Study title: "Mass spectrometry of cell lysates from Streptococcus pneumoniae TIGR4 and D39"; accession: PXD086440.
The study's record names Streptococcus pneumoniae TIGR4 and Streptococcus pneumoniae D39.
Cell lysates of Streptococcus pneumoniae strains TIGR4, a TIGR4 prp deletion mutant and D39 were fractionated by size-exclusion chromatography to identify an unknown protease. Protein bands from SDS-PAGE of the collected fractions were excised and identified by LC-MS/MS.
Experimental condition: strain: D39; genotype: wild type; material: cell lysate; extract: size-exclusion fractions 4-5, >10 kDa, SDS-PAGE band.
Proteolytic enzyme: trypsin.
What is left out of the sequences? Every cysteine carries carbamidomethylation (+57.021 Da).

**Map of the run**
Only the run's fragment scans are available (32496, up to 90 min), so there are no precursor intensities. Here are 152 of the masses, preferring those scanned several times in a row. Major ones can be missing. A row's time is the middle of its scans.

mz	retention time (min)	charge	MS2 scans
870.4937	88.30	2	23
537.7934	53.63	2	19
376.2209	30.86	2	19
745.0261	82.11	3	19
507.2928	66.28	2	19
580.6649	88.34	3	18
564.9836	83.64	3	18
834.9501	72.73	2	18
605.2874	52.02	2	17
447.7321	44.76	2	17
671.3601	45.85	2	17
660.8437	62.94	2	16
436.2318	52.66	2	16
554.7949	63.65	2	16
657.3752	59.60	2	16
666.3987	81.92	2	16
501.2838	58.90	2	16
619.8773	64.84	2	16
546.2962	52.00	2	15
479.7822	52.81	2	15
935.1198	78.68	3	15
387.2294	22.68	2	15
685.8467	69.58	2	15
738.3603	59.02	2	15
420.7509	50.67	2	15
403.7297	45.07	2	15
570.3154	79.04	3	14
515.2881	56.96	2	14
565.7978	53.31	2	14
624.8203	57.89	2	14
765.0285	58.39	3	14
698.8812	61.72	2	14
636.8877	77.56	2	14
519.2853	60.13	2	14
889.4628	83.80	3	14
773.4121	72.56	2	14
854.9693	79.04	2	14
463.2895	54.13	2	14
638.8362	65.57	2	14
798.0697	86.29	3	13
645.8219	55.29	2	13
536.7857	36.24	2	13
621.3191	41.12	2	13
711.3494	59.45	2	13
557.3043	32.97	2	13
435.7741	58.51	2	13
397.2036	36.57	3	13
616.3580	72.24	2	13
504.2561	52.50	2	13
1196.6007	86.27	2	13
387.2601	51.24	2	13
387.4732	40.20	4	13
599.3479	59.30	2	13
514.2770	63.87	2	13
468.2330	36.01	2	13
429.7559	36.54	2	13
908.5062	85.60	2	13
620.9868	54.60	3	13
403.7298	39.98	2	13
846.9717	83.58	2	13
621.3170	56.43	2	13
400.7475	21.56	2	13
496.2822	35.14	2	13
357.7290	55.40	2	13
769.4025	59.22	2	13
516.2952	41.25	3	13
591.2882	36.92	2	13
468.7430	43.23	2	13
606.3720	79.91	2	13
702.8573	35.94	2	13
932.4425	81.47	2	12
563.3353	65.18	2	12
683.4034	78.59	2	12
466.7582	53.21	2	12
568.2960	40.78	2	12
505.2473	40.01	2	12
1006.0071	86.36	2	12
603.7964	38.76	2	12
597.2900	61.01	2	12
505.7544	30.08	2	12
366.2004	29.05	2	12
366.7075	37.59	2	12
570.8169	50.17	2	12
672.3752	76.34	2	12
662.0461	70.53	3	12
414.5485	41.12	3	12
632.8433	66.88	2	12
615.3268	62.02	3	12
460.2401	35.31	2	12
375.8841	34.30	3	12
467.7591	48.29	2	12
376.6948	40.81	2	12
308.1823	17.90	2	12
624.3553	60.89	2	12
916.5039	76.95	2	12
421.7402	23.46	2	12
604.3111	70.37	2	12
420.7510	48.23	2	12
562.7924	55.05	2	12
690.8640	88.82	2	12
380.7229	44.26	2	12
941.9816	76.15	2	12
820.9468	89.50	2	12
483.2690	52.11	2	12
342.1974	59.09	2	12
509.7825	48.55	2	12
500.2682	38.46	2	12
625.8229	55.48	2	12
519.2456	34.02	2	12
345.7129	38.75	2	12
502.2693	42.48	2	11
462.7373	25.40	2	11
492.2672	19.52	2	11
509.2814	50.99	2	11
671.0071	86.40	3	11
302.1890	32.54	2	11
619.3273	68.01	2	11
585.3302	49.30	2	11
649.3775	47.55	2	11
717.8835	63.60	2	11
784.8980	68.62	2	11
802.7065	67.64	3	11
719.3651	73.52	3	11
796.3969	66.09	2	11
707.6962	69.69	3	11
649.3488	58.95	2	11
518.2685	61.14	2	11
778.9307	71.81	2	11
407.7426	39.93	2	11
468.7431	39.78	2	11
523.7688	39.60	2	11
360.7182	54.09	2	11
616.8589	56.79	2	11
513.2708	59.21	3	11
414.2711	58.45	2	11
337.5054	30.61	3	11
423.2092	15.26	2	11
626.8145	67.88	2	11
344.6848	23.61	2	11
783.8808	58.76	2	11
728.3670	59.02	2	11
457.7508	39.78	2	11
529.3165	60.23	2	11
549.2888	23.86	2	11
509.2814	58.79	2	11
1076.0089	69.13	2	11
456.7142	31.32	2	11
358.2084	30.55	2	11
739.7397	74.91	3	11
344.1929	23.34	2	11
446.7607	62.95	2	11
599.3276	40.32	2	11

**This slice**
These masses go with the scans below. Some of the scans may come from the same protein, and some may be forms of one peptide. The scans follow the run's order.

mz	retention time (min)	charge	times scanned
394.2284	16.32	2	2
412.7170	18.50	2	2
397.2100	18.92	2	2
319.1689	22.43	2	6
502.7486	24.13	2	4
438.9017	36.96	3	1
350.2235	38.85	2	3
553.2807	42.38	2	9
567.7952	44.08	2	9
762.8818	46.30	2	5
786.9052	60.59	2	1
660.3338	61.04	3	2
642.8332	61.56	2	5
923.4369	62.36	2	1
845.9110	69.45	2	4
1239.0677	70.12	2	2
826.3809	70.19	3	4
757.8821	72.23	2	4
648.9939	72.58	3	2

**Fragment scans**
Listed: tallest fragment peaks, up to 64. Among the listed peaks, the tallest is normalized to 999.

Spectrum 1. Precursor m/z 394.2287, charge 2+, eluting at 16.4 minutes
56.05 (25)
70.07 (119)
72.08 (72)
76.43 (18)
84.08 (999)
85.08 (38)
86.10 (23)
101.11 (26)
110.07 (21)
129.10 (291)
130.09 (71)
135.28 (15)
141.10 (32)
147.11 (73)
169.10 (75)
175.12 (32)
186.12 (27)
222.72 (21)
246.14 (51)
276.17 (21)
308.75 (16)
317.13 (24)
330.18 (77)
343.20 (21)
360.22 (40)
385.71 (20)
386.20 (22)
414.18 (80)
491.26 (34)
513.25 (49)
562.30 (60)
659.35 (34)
Rank 1: KPAMNVK 99%
What each peak is: 84.08 = K-NH3 immonium, 129.10 = y1-H2O, 70.07 = P immonium, 414.18 = internal PAMN, 330.18 = y6²⁺, 147.11 = y1, 72.08 = V immonium, 130.09 = y1-NH3, 562.30 = y5, 246.14 = y4²⁺, 513.25 = internal PAMNV, 360.22 = y3, 85.08 = K-NH3 immonium M+1, 659.35 = y6, 491.26 = y4, 101.11 = a1, 317.13 = internal AMN, 343.20 = y3-NH3, 385.71 = p-NH3²⁺

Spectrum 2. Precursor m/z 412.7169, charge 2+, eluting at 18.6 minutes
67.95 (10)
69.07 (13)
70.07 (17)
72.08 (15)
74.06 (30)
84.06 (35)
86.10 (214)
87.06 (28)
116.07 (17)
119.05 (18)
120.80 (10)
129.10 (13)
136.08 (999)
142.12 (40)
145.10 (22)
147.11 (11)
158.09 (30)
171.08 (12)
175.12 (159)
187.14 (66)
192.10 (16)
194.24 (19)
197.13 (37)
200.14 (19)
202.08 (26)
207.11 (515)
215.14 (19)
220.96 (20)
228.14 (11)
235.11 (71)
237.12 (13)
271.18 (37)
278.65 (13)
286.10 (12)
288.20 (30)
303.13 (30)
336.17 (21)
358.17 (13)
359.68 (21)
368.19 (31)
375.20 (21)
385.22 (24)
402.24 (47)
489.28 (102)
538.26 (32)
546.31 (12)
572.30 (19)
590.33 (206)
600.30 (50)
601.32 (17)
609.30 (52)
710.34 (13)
Rank 1: AYTSNIR 98%
What each peak is: 136.08 = Y immonium, 207.11 = a2, 86.10 = L/I immonium, 590.33 = y5, 175.12 = y1, 489.28 = y4, 235.11 = b2, 402.24 = y3, 271.18 = y2-NH3, 368.19 = y6-H2O²⁺, 288.20 = y2, 158.09 = y1-NH3, 74.06 = T immonium, 303.13 = internal TSN, 87.06 = N immonium, 202.08 = internal SN, 385.22 = y3-NH3, 200.14 = internal NI-CO, 228.14 = internal NI

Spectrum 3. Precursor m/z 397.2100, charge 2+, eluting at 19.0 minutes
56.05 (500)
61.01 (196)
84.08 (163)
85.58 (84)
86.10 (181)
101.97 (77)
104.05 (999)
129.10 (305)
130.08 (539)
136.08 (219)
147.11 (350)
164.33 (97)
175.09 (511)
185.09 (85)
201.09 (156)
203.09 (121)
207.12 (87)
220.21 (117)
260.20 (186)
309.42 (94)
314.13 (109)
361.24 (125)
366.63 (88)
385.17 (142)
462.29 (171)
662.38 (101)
Rank 1: MAETTLK 99%
What each peak is: 104.05 = M immonium, 175.09 = a2, 147.11 = y1, 129.10 = y1-H2O, 260.20 = y2, 86.10 = L/I immonium, 462.29 = y4, 84.08 = K-NH3 immonium, 361.24 = y3, 203.09 = b2, 662.38 = y6

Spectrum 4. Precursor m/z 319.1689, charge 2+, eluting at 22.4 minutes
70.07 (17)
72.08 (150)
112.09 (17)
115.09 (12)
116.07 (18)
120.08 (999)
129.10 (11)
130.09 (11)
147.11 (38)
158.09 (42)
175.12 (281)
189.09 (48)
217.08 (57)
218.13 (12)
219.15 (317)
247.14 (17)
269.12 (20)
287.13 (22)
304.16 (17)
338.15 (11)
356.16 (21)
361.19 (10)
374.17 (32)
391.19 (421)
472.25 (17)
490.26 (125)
Rank 1: unidentified

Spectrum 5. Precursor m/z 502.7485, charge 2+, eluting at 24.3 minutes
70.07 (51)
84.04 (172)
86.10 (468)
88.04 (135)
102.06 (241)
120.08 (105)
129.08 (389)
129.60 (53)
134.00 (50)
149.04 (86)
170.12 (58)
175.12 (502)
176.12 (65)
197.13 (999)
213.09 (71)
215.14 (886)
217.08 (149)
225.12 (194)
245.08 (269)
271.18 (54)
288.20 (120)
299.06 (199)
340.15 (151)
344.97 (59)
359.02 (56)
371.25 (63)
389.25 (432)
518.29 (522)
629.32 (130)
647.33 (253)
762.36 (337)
Rank 1: EIDEETIR 99%
What each peak is: 215.14 = a2, 518.29 = y4, 175.12 = y1, 86.10 = L/I immonium, 389.25 = y3, 762.36 = y6, 245.08 = internal DE, 647.33 = y5, 102.06 = a1, 225.12 = b2-H2O, 84.04 = E-H2O immonium, 340.15 = b3-H2O, 217.08 = internal DE-CO, 88.04 = D immonium, 629.32 = y5-H2O, 288.20 = y2, 271.18 = y2-NH3

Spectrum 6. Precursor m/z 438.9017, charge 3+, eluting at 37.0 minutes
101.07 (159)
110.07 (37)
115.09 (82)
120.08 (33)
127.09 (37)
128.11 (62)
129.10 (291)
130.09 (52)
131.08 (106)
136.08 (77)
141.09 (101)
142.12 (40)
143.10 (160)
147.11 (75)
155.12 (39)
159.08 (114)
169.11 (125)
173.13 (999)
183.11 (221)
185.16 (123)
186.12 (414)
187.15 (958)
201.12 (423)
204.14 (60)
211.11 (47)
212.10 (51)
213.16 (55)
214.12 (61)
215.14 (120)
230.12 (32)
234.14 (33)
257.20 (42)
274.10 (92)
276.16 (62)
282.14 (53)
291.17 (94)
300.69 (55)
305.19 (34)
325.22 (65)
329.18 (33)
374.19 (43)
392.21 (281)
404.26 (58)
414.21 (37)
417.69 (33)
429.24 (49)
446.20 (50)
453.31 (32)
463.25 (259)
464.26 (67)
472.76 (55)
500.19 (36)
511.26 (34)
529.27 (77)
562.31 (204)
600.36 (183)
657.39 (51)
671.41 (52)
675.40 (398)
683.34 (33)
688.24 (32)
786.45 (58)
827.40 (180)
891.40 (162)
Rank 1: EVAASADAPVKKE 90%
What each peak is: 201.12 = a2, 600.36 = y5, 529.27 = b6, 276.16 = y2, 404.26 = y3, 786.45 = y7, 472.76 = y9²⁺, 300.69 = y5²⁺, 282.14 = b3-H2O, 671.41 = y6, 429.24 = y8²⁺, 211.11 = b2-H2O, 511.26 = b11-H2O²⁺

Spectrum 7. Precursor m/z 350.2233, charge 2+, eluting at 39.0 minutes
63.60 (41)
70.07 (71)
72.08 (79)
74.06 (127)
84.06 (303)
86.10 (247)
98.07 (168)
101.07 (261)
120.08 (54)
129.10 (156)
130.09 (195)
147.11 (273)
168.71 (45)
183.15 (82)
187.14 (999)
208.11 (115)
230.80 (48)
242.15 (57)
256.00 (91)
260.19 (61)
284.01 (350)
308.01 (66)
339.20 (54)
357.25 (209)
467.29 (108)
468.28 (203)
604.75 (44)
Rank 1: AGLTPIK 70%
What each peak is: 147.11 = y1, 101.07 = a2, 86.10 = L/I immonium, 357.25 = y3, 129.10 = y1-H2O, 74.06 = T immonium, 70.07 = P immonium, 260.19 = y2, 242.15 = b3

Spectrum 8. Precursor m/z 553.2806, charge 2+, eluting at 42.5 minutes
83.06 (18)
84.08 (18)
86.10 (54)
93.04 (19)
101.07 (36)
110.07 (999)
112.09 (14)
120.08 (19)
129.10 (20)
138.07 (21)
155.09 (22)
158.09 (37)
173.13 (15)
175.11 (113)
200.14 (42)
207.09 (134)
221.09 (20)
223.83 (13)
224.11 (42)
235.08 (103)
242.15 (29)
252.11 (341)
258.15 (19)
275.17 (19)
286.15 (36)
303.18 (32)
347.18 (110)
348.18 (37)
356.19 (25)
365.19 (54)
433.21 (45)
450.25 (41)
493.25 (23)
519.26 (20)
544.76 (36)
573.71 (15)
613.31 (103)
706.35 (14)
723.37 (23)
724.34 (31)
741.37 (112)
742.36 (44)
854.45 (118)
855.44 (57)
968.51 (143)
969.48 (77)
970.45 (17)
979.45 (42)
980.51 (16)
Rank 1: HNIQYFGAR 99%
What each peak is: 110.07 = H immonium, 252.11 = b2, 968.51 = y8, 854.45 = y7, 741.37 = y6, 347.18 = b3-H2O, 235.08 = b2-NH3, 613.31 = y5, 86.10 = L/I immonium, 365.19 = b3, 433.21 = y4-NH3, 224.11 = a2, 450.25 = y4, 158.09 = y1-NH3, 544.76 = p-NH3²⁺, 286.15 = y3-NH3, 101.07 = Q immonium, 303.18 = y3, 724.34 = y6-NH3, 242.15 = internal IQ, 356.19 = internal NIQ, 493.25 = b4, 519.26 = internal NIQY, 120.08 = F immonium, 112.09 = R-NH3 immonium

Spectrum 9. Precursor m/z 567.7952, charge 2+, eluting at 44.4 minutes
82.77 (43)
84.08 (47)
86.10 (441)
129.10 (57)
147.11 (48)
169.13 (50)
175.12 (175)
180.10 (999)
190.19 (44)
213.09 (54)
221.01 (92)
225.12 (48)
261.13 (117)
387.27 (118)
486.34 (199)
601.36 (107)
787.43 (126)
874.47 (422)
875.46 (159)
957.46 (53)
Rank 1: IM[+15.9949]SGEDVIVR 99%
What each peak is: 86.10 = L/I immonium, 874.47 = y8, 486.34 = y4, 175.12 = y1, 787.43 = y7, 387.27 = y3, 261.13 = b2, 601.36 = y5

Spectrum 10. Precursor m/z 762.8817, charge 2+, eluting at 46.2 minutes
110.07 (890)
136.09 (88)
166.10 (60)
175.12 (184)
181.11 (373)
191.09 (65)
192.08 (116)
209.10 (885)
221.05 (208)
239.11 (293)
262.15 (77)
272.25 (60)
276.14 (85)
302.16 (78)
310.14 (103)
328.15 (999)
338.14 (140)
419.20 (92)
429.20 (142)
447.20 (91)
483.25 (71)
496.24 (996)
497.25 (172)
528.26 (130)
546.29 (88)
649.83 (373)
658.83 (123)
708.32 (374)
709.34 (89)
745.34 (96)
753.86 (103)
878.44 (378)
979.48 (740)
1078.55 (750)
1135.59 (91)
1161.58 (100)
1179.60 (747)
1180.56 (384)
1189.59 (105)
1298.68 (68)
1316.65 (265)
Rank 1: HAHTVTGLPDAYSR 99%
What each peak is: 328.15 = b3-H2O, 110.07 = H immonium, 209.10 = b2, 1078.55 = y10, 1179.60 = y11, 979.48 = y9, 878.44 = y8, 708.32 = y6, 181.11 = a2, 649.83 = y12-H2O²⁺, 239.11 = internal HT, 1316.65 = y12, 175.12 = y1, 429.20 = b4-H2O, 658.83 = y12²⁺, 1161.58 = y11-H2O, 262.15 = y2, 191.09 = b2-H2O

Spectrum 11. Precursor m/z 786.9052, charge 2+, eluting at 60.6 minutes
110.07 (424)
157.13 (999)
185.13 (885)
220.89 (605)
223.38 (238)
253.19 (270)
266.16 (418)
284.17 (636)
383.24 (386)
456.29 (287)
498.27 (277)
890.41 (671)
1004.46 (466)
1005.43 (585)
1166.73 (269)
Rank 1: ALLTGLNGGYDDVHK 90%
What each peak is: 157.13 = a2, 185.13 = b2, 890.41 = y8, 284.17 = y2, 1004.46 = y9, 110.07 = H immonium, 266.16 = y2-H2O, 383.24 = y3, 498.27 = y4

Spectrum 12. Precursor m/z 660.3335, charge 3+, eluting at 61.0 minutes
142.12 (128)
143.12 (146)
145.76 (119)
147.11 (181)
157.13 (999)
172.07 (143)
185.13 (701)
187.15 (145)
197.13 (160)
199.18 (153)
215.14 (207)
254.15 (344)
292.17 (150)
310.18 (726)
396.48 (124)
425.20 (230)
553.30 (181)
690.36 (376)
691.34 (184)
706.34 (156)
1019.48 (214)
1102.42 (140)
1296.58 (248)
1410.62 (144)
Relative to scan 11, this peptide measures about 406.18 Da heavier. The peaks in common include that scan's b2. Shifted by that mass: scan 11's y2 to 690.36 (y5 here), y8 to 1296.58 (y11 here), y9 to 1410.62 (y12 here).
Rank 1: ALLTGLNGGYDDVHKDYK 99%
What each peak is: 157.13 = a2, 310.18 = y2, 185.13 = b2, 690.36 = y5, 1296.58 = y11, 425.20 = y3, 1019.48 = y8, 215.14 = internal LT, 147.11 = y1, 553.30 = y4, 197.13 = internal LT-H2O, 292.17 = y2-H2O, 187.15 = internal LT-CO, 1410.62 = y12, 172.07 = internal NG

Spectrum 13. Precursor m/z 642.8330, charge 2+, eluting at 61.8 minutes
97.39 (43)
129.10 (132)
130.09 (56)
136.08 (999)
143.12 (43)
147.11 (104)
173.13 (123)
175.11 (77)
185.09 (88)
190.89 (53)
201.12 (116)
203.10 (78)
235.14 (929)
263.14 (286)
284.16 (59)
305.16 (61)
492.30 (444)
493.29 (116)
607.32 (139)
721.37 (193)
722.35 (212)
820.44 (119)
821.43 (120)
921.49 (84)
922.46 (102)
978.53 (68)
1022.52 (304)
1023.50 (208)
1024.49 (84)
Rank 1: YVTTVNDGIFR 99%
What each peak is: 136.08 = Y immonium, 235.14 = a2, 492.30 = y4, 1022.52 = y9, 263.14 = b2, 721.37 = y6, 607.32 = y5, 173.13 = internal VT-CO, 820.44 = y7, 201.12 = internal VT, 185.09 = internal TT-H2O, 921.49 = y8, 203.10 = internal TT, 305.16 = y2-NH3

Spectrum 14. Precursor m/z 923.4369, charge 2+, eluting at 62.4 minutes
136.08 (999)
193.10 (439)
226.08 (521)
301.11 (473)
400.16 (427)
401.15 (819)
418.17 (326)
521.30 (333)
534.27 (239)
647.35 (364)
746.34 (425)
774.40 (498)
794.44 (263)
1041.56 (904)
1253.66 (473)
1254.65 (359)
Rank 1: ENGYEPDPAVHEIFTK 90%
What each peak is: 136.08 = Y immonium, 1041.56 = y9, 226.08 = b2-H2O, 774.40 = y6, 301.11 = b3, 1253.66 = y11, 647.35 = internal PAVHEI, 521.30 = y9²⁺, 534.27 = internal PAVHE

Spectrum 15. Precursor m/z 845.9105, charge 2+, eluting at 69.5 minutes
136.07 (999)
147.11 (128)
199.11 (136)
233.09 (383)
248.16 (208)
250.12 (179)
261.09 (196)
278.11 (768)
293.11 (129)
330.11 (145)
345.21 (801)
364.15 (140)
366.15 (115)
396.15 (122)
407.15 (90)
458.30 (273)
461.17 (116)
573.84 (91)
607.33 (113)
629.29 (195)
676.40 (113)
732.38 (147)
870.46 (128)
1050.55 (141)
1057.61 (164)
Rank 1: YNYEAVQM[+15.9949]AFLPTK 99%
What each peak is: 136.07 = Y immonium, 345.21 = y3, 278.11 = b2, 458.30 = y4, 248.16 = y2, 261.09 = b2-NH3, 250.12 = a2, 1050.55 = y9, 364.15 = internal YEA, 199.11 = internal PT, 293.11 = internal YE, 147.11 = y1, 366.15 = internal M[+15.9949]AF, 676.40 = y6

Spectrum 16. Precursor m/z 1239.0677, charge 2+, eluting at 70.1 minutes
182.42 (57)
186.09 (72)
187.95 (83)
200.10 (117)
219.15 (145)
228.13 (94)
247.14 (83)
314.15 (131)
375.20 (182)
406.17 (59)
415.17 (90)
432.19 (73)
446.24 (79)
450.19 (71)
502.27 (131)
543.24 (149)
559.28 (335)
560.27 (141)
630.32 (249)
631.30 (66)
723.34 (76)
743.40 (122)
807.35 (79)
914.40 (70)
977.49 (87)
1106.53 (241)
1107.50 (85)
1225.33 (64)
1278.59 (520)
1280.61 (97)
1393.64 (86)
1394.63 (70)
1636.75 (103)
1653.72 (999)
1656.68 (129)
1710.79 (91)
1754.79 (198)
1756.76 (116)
Rank 1: FVQANYTPYDGDESFLAGPTER 99%
What each peak is: 1653.72 = y15, 1278.59 = y12, 559.28 = y5, 630.32 = y6, 1106.53 = y10, 1754.79 = y16, 375.20 = b3, 219.15 = a2, 502.27 = y4, 743.40 = y7, 200.10 = internal QA, 228.13 = internal VQ, 977.49 = y9, 1393.64 = y13, 1107.50 = y20-NH3²⁺, 247.14 = b2, 446.24 = b4, 723.34 = b6, 186.09 = internal AN

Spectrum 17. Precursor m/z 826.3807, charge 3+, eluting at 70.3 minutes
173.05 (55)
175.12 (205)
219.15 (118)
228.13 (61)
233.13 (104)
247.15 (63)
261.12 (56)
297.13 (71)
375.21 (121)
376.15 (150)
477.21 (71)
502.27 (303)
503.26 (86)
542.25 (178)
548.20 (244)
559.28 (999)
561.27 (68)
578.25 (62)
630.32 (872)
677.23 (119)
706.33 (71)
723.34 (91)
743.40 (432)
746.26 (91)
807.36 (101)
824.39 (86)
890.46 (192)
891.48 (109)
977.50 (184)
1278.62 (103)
The same neutral mass as scan 16, in a different charge state and at about the same time. Recurring here: that scan's b2, b3, b6, y4, y5, y6, y7 and y9.
Rank 1: FVQANYTPYDGDESFLAGPTER 99%
What each peak is: 559.28 = y5, 630.32 = y6, 743.40 = y7, 502.27 = y4, 548.20 = internal PYDGD, 175.12 = y1, 890.46 = y8, 977.50 = y9, 542.25 = y5-NH3, 375.21 = b3, 219.15 = a2, 233.13 = internal PY-CO, 807.36 = b7-NH3, 723.34 = b6, 824.39 = b7, 477.21 = internal QANY, 247.15 = b2, 228.13 = internal VQ, 261.12 = internal PY, 173.05 = internal DG

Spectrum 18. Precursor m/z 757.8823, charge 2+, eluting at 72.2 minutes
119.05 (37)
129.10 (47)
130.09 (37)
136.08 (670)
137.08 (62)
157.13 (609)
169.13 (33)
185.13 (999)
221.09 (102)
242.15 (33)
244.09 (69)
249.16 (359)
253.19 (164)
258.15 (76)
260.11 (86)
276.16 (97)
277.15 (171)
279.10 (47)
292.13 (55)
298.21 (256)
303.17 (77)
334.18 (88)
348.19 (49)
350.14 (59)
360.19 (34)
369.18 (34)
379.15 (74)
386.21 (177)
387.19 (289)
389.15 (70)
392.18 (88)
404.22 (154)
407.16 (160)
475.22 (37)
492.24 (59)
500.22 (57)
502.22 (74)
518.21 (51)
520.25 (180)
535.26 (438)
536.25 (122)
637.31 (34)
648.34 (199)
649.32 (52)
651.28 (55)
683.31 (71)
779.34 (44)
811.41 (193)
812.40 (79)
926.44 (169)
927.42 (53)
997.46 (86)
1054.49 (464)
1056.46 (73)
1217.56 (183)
Rank 1: LALYGADYLMQEK 99%
What each peak is: 185.13 = b2, 136.08 = Y immonium, 157.13 = a2, 1054.49 = y9, 535.26 = y4, 249.16 = internal LY-CO, 387.19 = y3-NH3, 298.21 = b3, 648.34 = y5, 811.41 = y6, 1217.56 = y10, 386.21 = y3-H2O, 277.15 = internal LY, 926.44 = y7, 404.22 = y3, 221.09 = internal YG, 276.16 = y2, 334.18 = internal LYG, 997.46 = y8, 260.11 = internal MQ, 258.15 = y2-H2O, 137.08 = Y immonium M+1, 350.14 = internal ADY, 292.13 = internal YGA, 348.19 = internal ALY, 279.10 = internal DY, 129.10 = y1-H2O, 130.09 = y1-NH3

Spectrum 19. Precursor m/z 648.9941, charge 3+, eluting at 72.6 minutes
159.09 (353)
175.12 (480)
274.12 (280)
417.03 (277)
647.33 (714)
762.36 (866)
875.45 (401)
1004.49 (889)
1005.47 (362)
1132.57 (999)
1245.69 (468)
Compared with scan 5, this peptide measures about 940.48 Da heavier. Recurring here: that scan's y1, y5 and y6.
Rank 1: VNDWNAIKEIDEETIR 90%
What each peak is: 1132.57 = y9, 1004.49 = y8, 762.36 = y6, 647.33 = y5, 175.12 = y1, 875.45 = y7, 159.09 = W immonium

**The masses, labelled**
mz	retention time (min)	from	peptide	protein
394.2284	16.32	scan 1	KPAMNVK	pflB
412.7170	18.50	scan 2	AYTSNIR	pflB
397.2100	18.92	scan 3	MAETTLK	pflB
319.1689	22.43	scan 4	not assigned	-
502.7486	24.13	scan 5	EIDEETIR	pflB
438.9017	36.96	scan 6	EVAASADAPVKKE	DUF4231 domain-containing protein (A0A0H2ZND7)
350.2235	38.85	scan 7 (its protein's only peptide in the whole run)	AGLTPIK (uncertain)	Iron-compound ABC transporter, permease protein (A0A0H2ZPU7), if the peptide is right (rests on one peptide)
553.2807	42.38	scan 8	HNIQYFGAR	pflB
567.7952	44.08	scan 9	IM[+15.9949]SGEDVIVR	pflB
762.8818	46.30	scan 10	HAHTVTGLPDAYSR	pflB
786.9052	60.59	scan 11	ALLTGLNGGYDDVHK	pflB
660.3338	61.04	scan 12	ALLTGLNGGYDDVHKDYK	pflB
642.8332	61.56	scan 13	YVTTVNDGIFR	pflB
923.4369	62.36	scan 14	ENGYEPDPAVHEIFTK	pflB
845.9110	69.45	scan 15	YNYEAVQM[+15.9949]AFLPTK	pflB
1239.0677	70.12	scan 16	FVQANYTPYDGDESFLAGPTER	pflB
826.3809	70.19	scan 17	FVQANYTPYDGDESFLAGPTER	pflB
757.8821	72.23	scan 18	LALYGADYLMQEK	pflB
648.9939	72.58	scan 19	VNDWNAIKEIDEETIR	pflB

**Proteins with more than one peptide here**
- Scans 1, 2, 3, 5, 8, 9, 10, 11, 12, 13, 14, 15, 16, 17, 18 and 19: 15 peptides of Formate acetyltransferase (pflB, A0A0H2ZQE4). These scans cover residues 34-55, 120-160, 164-177, 187-215, 243-249, 429-437, 443-460, 506-519 and 727-736 of its 774 residues.